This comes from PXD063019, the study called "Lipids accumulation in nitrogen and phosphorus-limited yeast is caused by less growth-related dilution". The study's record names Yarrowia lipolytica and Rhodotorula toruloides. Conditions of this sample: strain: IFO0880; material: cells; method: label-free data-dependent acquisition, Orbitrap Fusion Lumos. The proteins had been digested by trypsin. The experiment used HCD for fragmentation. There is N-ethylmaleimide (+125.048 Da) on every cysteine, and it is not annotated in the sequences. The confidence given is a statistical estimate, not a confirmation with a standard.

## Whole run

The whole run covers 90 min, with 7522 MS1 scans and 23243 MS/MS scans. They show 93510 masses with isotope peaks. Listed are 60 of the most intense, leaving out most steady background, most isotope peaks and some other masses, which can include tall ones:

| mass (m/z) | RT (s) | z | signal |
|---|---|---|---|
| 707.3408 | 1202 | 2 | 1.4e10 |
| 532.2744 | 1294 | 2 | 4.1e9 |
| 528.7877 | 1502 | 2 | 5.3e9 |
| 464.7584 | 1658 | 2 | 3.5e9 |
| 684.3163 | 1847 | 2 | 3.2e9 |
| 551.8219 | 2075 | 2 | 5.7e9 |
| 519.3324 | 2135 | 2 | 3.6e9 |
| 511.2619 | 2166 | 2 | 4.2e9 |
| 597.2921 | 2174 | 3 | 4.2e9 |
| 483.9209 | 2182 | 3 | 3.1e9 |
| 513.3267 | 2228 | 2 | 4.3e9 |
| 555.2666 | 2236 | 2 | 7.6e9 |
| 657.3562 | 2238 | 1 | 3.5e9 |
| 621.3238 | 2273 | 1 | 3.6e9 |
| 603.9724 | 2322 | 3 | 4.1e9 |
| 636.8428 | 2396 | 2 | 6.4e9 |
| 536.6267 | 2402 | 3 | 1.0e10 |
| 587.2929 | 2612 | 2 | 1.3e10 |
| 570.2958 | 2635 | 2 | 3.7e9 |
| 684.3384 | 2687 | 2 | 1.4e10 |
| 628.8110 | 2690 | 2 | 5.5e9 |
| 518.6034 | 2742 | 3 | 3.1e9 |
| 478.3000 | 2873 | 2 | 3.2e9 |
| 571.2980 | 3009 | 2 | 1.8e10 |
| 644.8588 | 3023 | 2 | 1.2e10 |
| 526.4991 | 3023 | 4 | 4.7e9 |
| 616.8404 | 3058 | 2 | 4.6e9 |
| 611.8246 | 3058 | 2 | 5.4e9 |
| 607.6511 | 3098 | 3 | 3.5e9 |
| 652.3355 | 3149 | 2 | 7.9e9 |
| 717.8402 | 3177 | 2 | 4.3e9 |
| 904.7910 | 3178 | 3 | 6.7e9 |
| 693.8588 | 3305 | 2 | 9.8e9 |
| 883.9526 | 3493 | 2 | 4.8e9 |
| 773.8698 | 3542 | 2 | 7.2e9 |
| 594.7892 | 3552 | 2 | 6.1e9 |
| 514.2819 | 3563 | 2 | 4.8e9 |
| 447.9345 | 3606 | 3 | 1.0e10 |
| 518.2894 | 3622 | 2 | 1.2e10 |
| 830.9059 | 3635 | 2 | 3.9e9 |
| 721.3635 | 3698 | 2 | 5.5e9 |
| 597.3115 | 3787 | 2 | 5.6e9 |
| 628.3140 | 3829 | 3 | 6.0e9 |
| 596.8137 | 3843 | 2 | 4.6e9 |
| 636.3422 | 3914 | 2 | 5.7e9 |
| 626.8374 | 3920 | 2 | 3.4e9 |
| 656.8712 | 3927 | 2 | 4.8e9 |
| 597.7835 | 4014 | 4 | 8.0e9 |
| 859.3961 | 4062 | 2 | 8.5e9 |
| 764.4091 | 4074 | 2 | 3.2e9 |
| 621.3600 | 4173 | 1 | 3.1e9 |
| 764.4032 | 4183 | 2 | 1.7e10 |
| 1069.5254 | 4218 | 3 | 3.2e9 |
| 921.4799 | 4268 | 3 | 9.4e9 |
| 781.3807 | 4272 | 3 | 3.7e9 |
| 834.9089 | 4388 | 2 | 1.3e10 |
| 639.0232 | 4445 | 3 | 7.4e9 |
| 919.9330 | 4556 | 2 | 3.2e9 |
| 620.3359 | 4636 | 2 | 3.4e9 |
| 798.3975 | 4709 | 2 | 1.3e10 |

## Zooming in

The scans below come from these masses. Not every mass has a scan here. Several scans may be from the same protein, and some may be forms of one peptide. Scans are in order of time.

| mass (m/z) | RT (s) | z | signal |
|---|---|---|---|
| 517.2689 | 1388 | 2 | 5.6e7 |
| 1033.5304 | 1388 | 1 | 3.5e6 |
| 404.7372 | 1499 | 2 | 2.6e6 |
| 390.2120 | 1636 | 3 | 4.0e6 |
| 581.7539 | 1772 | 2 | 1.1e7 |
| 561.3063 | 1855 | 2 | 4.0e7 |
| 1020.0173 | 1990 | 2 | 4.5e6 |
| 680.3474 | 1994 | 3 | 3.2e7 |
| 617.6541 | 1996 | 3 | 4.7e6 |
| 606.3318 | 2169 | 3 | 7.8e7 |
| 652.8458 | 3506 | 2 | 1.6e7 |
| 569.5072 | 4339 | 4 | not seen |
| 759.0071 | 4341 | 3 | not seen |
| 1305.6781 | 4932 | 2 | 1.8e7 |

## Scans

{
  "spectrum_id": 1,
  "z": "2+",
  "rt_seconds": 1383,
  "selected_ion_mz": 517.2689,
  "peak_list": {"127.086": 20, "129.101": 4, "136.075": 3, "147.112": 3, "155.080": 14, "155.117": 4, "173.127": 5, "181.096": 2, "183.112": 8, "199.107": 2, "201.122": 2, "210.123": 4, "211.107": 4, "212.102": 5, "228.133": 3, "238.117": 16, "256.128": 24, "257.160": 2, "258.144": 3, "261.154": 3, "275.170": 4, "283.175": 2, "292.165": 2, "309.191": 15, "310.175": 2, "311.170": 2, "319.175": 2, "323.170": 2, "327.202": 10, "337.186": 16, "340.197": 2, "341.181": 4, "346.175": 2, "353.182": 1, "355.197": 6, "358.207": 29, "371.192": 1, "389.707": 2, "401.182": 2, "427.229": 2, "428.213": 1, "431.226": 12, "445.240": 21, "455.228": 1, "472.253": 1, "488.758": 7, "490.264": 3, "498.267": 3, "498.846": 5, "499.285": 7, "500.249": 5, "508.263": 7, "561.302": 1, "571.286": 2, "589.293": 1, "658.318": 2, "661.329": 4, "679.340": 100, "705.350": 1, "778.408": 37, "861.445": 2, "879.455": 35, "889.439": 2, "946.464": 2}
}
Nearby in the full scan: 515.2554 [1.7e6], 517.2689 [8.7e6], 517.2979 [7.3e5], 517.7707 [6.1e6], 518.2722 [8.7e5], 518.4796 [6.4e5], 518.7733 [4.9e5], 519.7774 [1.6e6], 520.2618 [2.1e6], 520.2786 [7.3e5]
Matched peaks:
y6	679.340
y7	778.408
y8	879.455
y3	358.207
b3	256.128
y4	445.240
a2	127.086
b4-H2O	337.186
b3-H2O	238.117
b2	155.080
y8-H2O 2+	431.226
a4	327.202
int(TV-H2O)	183.112
precursor-H2O 2+	508.263
y9 2+	488.758
b4	355.197
b5-H2O	500.249
int(TV-CO)	173.127
int(PN)	212.102
y1-H2O	129.101
y3-NH3	341.181
y6-H2O	661.329
y2	261.154
y5-H2O	498.267
y1	147.112
a3	228.133
Y immonium	136.075
y4-H2O	427.229
int(PT)	199.107
b6-H2O	571.286
b7-H2O	658.318
int(TV)	201.122
y8-H2O	861.445
y3-H2O	340.197
int(PT-H2O)	181.096
y7 2+	389.707
a6	561.302
b6	589.293
y4-NH3	428.213
ID: GPTVYASPNK
Chance of being right: 0.99
Not ruled out: none in contention
From: Protein transport protein sec16 (FGENESH: predicted gene_6.397, A0A0K3CCZ0)

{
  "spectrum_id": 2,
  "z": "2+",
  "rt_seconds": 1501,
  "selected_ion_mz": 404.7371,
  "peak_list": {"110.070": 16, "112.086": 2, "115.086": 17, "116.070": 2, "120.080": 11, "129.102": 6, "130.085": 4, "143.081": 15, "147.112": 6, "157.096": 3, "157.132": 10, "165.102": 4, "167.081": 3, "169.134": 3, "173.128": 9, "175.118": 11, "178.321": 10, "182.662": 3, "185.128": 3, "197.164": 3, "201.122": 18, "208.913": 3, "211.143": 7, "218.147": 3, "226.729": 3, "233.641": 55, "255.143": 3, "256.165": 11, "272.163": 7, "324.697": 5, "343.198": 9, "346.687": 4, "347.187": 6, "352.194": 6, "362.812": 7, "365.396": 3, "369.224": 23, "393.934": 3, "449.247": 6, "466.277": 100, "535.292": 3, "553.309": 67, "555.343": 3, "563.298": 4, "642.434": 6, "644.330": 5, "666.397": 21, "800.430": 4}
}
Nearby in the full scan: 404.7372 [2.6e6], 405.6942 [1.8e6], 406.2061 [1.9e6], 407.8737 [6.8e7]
Matched peaks:
y4	466.277
y5	553.309
y4 2+	233.641
y3	369.224
y6	666.397
int(LS)	201.122
a2	115.086
b2	143.081
b3	256.165
y1	175.118
int(AL-CO)	157.132
int(LS-CO)	173.128
b4	343.198
y4-NH3	449.247
y3-NH3	352.194
y6-H2O 2+	324.697
y5-H2O	535.292
y2-NH3	255.143
int(AL)	185.128
R-NH3 immonium	112.086
ID: AALSPPPR
Chance of being right: 0.99
Not ruled out: none in contention
From: Protein transport protein sec16 (FGENESH: predicted gene_6.397, A0A0K3CCZ0)

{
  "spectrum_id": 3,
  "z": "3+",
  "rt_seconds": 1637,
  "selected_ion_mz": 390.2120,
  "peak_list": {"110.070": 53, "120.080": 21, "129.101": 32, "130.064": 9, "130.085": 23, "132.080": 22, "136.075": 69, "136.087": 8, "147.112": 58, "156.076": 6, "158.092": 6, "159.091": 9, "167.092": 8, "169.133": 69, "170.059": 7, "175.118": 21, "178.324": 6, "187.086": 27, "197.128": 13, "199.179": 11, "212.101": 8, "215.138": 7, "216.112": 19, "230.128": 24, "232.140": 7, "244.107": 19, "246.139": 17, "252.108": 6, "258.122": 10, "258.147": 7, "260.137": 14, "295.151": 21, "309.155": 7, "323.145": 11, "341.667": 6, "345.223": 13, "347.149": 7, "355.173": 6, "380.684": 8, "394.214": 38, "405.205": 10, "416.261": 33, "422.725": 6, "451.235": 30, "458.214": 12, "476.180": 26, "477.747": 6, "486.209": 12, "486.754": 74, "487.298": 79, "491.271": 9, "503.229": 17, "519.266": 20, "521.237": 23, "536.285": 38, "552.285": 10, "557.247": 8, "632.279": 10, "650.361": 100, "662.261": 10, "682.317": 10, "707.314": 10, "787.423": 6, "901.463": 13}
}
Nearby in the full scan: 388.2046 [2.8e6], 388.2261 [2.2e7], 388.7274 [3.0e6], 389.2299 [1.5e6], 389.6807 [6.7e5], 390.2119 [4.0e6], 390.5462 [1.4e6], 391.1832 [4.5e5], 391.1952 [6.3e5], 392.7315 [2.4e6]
Matched peaks:
y6	650.361
y5	487.298
y10 2+	486.754
a2	169.133
Y immonium	136.075
H immonium	110.070
y11 2+	536.285
y7 2+	394.214
y4	416.261
y9 2+	451.235
y1	175.118
b6	519.266
b6 2+	260.137
y9	901.463
b2	197.128
y3	345.223
int(AGGH)	323.145
a6	491.271
y2	232.140
y8 2+	422.725
int(GGH)	252.108
y7	787.423
y1-NH3	158.092
b7 2+	341.667
ID: PVAGGHYAALGR
Chance of being right: 0.99
Not ruled out: none in contention
From: Glutaminase GtaA (AAT19DRAFT_10412, A0A2T0A0M7)

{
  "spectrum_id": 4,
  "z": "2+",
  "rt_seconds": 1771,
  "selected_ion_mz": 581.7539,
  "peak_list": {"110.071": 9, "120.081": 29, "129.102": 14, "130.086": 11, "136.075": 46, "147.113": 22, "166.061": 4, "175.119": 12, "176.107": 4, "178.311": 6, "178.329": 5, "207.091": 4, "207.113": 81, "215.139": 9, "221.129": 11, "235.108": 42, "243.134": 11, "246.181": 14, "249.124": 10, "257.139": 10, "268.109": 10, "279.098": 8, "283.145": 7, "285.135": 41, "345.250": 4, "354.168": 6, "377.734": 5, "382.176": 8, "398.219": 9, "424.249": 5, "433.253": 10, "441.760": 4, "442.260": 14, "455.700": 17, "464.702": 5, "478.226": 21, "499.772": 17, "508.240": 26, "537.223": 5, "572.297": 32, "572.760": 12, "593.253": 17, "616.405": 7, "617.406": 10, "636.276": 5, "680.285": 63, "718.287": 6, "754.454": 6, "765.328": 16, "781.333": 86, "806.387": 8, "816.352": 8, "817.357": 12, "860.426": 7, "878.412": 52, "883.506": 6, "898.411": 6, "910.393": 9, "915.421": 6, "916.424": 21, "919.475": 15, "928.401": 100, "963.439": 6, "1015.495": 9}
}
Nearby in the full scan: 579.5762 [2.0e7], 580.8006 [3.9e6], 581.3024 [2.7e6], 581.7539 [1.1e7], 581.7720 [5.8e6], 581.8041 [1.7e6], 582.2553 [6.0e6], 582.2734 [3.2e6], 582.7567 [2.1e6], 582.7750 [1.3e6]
Matched peaks:
y8	928.401
y7	781.333
a2	207.113
y6	680.285
Y immonium	136.075
b2	235.108
F immonium	120.081
y4	478.226
y5	593.253
y8-H2O 2+	455.700
y1	175.119
int(FT-CO)	221.129
int(FT)	249.124
y8-H2O	910.393
b3	382.176
y8 2+	464.702
ID: AYFTSDTSDR
Chance of being right: 0.99
Not ruled out: none in contention
From: Proteophosphoglycan ppg4 (AAT19DRAFT_16563, A0A2T0A3Q5)
Probable second peptide in the scan: YDEHTAVVVK (2+), giving y1 147.113, y2 246.181, b2 279.098, y3 345.250, y6 616.405, b7 816.352, b8 915.421

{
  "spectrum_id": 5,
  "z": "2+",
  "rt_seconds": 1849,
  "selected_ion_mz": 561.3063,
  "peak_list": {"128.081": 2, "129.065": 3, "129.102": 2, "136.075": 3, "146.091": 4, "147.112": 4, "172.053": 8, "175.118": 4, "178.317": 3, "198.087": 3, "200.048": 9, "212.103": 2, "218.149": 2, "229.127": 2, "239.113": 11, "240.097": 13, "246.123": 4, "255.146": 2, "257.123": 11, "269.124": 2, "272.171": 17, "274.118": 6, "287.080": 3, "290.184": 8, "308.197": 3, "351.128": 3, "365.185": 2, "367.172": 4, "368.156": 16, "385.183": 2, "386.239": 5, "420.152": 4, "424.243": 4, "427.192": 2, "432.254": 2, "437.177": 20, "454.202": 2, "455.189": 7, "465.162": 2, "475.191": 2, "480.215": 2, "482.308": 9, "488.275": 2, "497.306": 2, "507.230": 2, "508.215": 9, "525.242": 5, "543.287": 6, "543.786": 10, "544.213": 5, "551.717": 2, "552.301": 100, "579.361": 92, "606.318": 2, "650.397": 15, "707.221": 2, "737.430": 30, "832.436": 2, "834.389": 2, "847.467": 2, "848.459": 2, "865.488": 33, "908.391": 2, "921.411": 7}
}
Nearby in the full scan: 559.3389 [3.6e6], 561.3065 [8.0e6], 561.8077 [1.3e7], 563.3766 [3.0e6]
Matched peaks:
precursor-H2O 2+	552.301
y5	579.361
y8	865.488
y7	737.430
y2	272.171
b3-NH3	368.156
y6	650.397
b2-NH3	240.097
b2-H2O	239.113
b2	257.123
y4	482.308
y5 2+	290.184
b4-NH3	455.189
b5-H2O	525.242
b3-H2O	367.172
y8-H2O 2+	424.243
y1	175.118
int(PPI)	308.197
y8-NH3	848.459
b3	385.183
y2-NH3	255.146
b8-H2O	832.436
y9-H2O 2+	488.275
a2	229.127
b4-H2O	454.202
ID: QQQSAPPIPR
Chance of being right: 0.99
Not ruled out: none in contention
From: Protein transport protein sec16 (FGENESH: predicted gene_6.397, A0A0K3CCZ0)

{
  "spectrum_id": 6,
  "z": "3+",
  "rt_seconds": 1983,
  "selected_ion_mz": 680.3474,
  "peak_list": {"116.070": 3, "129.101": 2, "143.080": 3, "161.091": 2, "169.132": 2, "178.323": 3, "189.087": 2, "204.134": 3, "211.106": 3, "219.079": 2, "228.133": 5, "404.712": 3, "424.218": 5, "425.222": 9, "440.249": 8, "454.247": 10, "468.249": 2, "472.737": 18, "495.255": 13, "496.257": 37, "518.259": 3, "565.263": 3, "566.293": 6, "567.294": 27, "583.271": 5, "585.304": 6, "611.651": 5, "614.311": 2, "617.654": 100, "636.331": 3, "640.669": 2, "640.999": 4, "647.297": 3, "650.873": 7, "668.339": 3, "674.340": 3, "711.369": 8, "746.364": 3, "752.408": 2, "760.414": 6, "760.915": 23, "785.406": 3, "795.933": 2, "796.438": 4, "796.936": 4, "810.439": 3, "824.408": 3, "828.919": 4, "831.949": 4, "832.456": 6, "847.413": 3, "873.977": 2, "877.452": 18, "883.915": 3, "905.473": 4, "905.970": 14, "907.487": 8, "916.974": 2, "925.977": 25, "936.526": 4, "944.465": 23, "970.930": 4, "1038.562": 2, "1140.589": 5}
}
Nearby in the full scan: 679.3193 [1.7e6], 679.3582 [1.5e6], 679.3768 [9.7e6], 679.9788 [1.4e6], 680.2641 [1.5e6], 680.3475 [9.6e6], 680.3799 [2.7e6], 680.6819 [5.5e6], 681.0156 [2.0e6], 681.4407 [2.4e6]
Matched peaks:
y18 3+	617.654
y18 2+	925.977
y9	944.465
y17 2+	877.452
y9 2+	472.737
int(VDKP)	440.249
y17 3+	585.304
int(PPSSVD)	583.271
y11	1140.589
y16 2+	828.919
y8	847.413
y15 2+	785.406
y7	746.364
precursor-H2O 3+	674.340
y6	647.297
y5	518.259
y2	204.134
a2	161.091
y1-H2O	129.101
b2	189.087
int(PSSVDK)	614.311
y18-H2O 2+	916.974
ID: STPPSSVDKPVPTVEQGEGK
Chance of being right: 0.99
Not ruled out: none in contention
From: Proteophosphoglycan ppg4 (FGENESH: predicted gene_16.146, A0A0K3CNP3)

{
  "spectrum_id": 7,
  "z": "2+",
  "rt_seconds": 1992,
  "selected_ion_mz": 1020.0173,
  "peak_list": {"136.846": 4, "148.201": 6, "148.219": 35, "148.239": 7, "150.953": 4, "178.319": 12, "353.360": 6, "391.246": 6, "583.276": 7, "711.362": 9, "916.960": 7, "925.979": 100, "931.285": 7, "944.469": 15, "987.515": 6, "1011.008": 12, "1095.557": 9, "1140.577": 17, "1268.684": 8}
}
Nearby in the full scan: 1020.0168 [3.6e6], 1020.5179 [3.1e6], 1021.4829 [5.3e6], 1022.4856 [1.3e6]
Matched peaks:
y18 2+	925.979
y9	944.469
precursor-H2O 2+	1011.008
y12	1268.684
int(PPSSVD)	583.276
ID: STPPSSVDKPVPTVEQGEGK
Chance of being right: 0.60
Not ruled out: none in contention
From: Proteophosphoglycan ppg4 (FGENESH: predicted gene_16.146, A0A0K3CNP3), if the peptide is right

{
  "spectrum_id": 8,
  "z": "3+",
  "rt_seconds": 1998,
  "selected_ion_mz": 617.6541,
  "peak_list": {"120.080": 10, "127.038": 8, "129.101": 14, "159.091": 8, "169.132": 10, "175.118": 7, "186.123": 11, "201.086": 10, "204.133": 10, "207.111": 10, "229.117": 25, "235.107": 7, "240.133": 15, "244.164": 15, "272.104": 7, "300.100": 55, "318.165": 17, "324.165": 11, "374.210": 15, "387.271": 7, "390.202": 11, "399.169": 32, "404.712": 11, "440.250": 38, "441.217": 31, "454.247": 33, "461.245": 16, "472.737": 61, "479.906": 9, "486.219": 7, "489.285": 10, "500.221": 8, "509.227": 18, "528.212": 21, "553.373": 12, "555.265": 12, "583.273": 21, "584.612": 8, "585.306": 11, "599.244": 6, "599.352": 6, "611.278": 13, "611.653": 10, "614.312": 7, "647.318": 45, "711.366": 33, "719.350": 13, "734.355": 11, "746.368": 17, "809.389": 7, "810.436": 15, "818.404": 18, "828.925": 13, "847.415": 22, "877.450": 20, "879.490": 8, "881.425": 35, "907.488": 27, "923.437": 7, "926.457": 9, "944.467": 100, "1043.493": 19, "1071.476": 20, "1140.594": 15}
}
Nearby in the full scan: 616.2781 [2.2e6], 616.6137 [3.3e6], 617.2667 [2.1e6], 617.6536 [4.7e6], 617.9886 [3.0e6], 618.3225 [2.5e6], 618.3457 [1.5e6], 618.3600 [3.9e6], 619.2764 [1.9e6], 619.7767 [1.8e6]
Compared with scan 6, this peptide measures about 188.08 Da lighter. The two peak together, so the shorter may have broken off the longer in the ion source. Recurring here: that scan's y7, y8, y9, y9 2+, y11, y16 2+, y17 2+ and y17 3+.
Matched peaks:
y9	944.467
y9 2+	472.737
int(VDKP)	440.250
b9 2+	454.247
b7	711.366
b9	907.488
y8	847.415
b6	583.273
y17 2+	877.450
y7	746.368
y11	1140.594
y1-H2O	129.101
y16 2+	828.925
b8 2+	404.712
y2-H2O	186.123
y4	390.202
y17 3+	585.306
precursor-H2O 3+	611.653
y2	204.133
y9-H2O	926.457
a9	879.490
int(PSSVDK)	614.312
int(PSSVD)	486.219
ID: PPSSVDKPVPTVEQGEGK
Chance of being right: 0.99
Not ruled out: none in contention
From: Proteophosphoglycan ppg4 (FGENESH: predicted gene_16.146, A0A0K3CNP3)

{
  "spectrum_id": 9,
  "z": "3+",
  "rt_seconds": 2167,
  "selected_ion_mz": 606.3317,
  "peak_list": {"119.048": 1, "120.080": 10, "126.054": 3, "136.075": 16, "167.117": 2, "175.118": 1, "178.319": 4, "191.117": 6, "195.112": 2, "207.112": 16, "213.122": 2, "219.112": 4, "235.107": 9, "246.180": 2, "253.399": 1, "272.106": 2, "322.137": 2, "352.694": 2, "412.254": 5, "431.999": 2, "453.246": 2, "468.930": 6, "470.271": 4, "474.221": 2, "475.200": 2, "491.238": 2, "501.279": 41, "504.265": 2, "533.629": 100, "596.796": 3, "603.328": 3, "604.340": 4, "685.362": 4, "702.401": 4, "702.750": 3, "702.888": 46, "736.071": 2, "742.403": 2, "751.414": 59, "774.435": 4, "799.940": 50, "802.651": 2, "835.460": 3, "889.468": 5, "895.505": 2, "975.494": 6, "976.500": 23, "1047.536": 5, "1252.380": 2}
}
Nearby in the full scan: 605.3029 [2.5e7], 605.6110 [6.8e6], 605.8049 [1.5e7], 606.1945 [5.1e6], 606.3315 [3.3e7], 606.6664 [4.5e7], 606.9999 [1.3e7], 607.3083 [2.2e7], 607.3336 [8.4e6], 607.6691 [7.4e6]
Matched peaks:
y14 3+	533.629
y13 2+	751.414
y14 2+	799.940
y12 2+	702.888
y13 3+	501.279
F immonium	120.080
a2	191.117
b2	219.112
y6	685.362
y4	470.271
y15 2+	835.460
y8	895.505
int(PP)	195.112
int(PP-CO)	167.117
y13-H2O 2+	742.403
y4-NH3	453.246
y1	175.118
ID: FAPPPQRQPLSQPPTR
Chance of being right: 0.99
Not ruled out: none in contention
From: Protein transport protein sec16 (FGENESH: predicted gene_6.397, A0A0K3CCZ0)

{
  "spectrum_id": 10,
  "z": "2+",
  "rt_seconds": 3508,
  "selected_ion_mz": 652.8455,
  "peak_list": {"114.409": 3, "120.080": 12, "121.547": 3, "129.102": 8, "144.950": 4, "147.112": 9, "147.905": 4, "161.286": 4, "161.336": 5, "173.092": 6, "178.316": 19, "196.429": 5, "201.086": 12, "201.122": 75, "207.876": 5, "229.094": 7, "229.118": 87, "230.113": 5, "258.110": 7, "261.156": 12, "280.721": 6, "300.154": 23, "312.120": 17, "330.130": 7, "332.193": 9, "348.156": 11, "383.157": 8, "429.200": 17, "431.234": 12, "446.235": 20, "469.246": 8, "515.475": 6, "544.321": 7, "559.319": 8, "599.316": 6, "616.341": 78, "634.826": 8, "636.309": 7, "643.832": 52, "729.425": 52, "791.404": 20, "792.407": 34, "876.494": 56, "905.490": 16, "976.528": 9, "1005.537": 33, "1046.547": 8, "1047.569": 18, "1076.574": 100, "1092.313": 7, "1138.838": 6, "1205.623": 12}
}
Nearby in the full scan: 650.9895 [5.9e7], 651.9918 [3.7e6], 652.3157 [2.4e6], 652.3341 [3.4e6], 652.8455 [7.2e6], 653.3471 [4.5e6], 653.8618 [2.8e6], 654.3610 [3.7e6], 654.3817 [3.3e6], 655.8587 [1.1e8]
Matched peaks:
y10	1076.574
b2	229.118
y6	616.341
a2	201.122
y8	876.494
y7	729.425
y9	1005.537
b3	300.154
y4	446.235
int(EAE-H2O)	312.120
b4	429.200
int(EA)	201.086
F immonium	120.080
y2	261.156
y11	1205.623
int(AEF)	348.156
y3	332.193
y1	147.112
y5	559.319
y1-H2O	129.102
int(EAE)	330.130
y6-NH3	599.316
int(EA-CO)	173.092
ID: VEAEFLGLNANK
Chance of being right: 0.99
Not ruled out: none in contention
From: Actin cytoskeleton-regulatory complex protein SLA1 (FGENESH: predicted gene_2.249, A0A0K3C6B2)

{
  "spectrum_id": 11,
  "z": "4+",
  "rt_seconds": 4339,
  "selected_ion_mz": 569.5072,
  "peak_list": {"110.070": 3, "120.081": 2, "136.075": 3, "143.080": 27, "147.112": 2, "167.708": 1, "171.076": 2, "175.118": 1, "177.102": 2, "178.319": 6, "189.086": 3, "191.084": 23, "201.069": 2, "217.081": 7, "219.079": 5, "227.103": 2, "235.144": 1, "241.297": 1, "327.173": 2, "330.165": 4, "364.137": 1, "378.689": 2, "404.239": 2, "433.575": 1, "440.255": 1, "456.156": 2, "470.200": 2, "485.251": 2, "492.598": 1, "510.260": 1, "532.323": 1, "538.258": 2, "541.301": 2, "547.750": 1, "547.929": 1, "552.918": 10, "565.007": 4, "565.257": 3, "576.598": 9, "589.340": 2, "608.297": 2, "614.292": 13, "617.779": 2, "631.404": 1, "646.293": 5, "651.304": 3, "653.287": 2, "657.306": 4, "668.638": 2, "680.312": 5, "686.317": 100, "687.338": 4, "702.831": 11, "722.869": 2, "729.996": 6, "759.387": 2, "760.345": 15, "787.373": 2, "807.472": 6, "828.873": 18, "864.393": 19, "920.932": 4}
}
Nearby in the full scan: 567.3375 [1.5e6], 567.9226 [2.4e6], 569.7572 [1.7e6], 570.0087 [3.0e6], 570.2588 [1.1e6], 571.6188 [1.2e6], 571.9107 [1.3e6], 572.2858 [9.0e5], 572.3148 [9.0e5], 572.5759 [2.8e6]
Matched peaks:
y17 3+	686.317
a2	191.084
y14 2+	864.393
y13 2+	828.873
y12 2+	760.345
y15 3+	614.292
y11 2+	702.831
y13 3+	552.918
y14 3+	576.598
int(SE)	217.081
y18 3+	729.996
y10 2+	646.293
b2	219.079
precursor-H2O 4+	565.007
y15 2+	920.932
y16 3+	657.306
int(SEI)	330.165
Y immonium	136.075
H immonium	110.070
precursor-H2O 4+ isotope	565.257
int(SE-CO)	189.086
y5 2+	378.689
F immonium	120.081
y9 2+	617.779
y3	485.251
b2-H2O	201.069
y1	175.118
y18 4+	547.750
ID: SMSEIAHDLGEYADRDYFR
Chance of being right: 0.99
Not ruled out: none in contention
From: Glutaminase GtaA (AAT19DRAFT_10412, A0A2T0A0M7)

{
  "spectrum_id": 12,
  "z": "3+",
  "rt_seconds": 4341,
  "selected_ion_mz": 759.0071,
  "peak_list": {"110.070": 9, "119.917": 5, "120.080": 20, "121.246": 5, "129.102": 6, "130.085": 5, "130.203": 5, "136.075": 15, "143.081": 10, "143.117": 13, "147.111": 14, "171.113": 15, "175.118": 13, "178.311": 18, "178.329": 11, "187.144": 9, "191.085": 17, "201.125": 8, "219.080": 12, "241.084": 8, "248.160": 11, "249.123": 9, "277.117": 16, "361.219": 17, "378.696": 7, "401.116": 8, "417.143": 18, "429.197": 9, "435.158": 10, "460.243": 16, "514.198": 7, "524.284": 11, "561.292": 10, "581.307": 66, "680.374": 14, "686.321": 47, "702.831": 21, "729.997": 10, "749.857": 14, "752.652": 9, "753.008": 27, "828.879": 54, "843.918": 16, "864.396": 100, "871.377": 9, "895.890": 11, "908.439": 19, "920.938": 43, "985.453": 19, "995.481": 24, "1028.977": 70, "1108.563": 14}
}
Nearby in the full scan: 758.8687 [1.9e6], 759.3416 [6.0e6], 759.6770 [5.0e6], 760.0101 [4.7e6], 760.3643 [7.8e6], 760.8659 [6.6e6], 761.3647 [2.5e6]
The same neutral mass as scan 11, in a different charge state and at about the same time. Shared peaks include that scan's y1, y5 2+, y11 2+, y13 2+, y14 2+, y15 2+, y17 3+ and y18 3+.
Matched peaks:
y14 2+	864.396
y17 2+	1028.977
y13 2+	828.879
y17 3+	686.321
y15 2+	920.938
precursor-H2O 3+	753.008
y11 2+	702.831
F immonium	120.080
y16 2+	985.453
b4-H2O	417.143
a2	191.085
int(LG)	171.113
Y immonium	136.075
int(LG-CO)	143.117
y1	175.118
b2	219.080
b16 2+	895.890
b4	435.158
y18 3+	729.997
H immonium	110.070
b8	871.377
y5 2+	378.696
ID: SMSEIAHDLGEYADRDYFR
Chance of being right: 0.99
Not ruled out: none in contention
From: Glutaminase GtaA (AAT19DRAFT_10412, A0A2T0A0M7)

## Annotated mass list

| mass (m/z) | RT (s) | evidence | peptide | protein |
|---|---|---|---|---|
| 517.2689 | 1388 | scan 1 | GPTVYASPNK | Protein transport protein sec16 (A0A0K3CCZ0) |
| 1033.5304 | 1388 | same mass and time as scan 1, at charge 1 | GPTVYASPNK | Protein transport protein sec16 (A0A0K3CCZ0) |
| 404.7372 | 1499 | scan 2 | AALSPPPR | Protein transport protein sec16 (A0A0K3CCZ0) |
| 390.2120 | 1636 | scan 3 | PVAGGHYAALGR | Glutaminase GtaA (A0A2T0A0M7) |
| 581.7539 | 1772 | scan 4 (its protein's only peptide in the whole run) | AYFTSDTSDR | Proteophosphoglycan ppg4 (A0A2T0A3Q5) (rests on one peptide) |
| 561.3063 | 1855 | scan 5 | QQQSAPPIPR | Protein transport protein sec16 (A0A0K3CCZ0) |
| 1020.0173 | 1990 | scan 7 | STPPSSVDKPVPTVEQGEGK (uncertain) | Proteophosphoglycan ppg4 (A0A0K3CNP3), if the peptide is right |
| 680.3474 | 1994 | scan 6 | STPPSSVDKPVPTVEQGEGK | Proteophosphoglycan ppg4 (A0A0K3CNP3) |
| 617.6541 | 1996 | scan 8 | PPSSVDKPVPTVEQGEGK | Proteophosphoglycan ppg4 (A0A0K3CNP3) |
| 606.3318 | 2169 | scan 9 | FAPPPQRQPLSQPPTR | Protein transport protein sec16 (A0A0K3CCZ0) |
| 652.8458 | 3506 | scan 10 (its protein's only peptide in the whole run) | VEAEFLGLNANK | Actin cytoskeleton-regulatory complex protein SLA1 (A0A0K3C6B2) (rests on one peptide) |
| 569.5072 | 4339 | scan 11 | SMSEIAHDLGEYADRDYFR | Glutaminase GtaA (A0A2T0A0M7) |
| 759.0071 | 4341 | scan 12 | SMSEIAHDLGEYADRDYFR | Glutaminase GtaA (A0A2T0A0M7) |
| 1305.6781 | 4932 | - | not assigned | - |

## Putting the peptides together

- Scans 1, 2, 5 and 9: 4 peptides of Protein transport protein sec16 (FGENESH: predicted gene_6.397, A0A0K3CCZ0). These scans cover residues 610-617, 896-911, 958-967 and 1189-1198 of its 2264 residues.
- Scans 3, 11 and 12: 2 peptides of Glutaminase GtaA (AAT19DRAFT_10412, A0A2T0A0M7). These scans cover residues 618-636 and 774-785 of its 901 residues.
- Scans 6 and 8: 2 peptides of Proteophosphoglycan ppg4 (FGENESH: predicted gene_16.146, A0A0K3CNP3). These scans cover residues 71-90 of its 434 residues. Scan 7 may belong here too.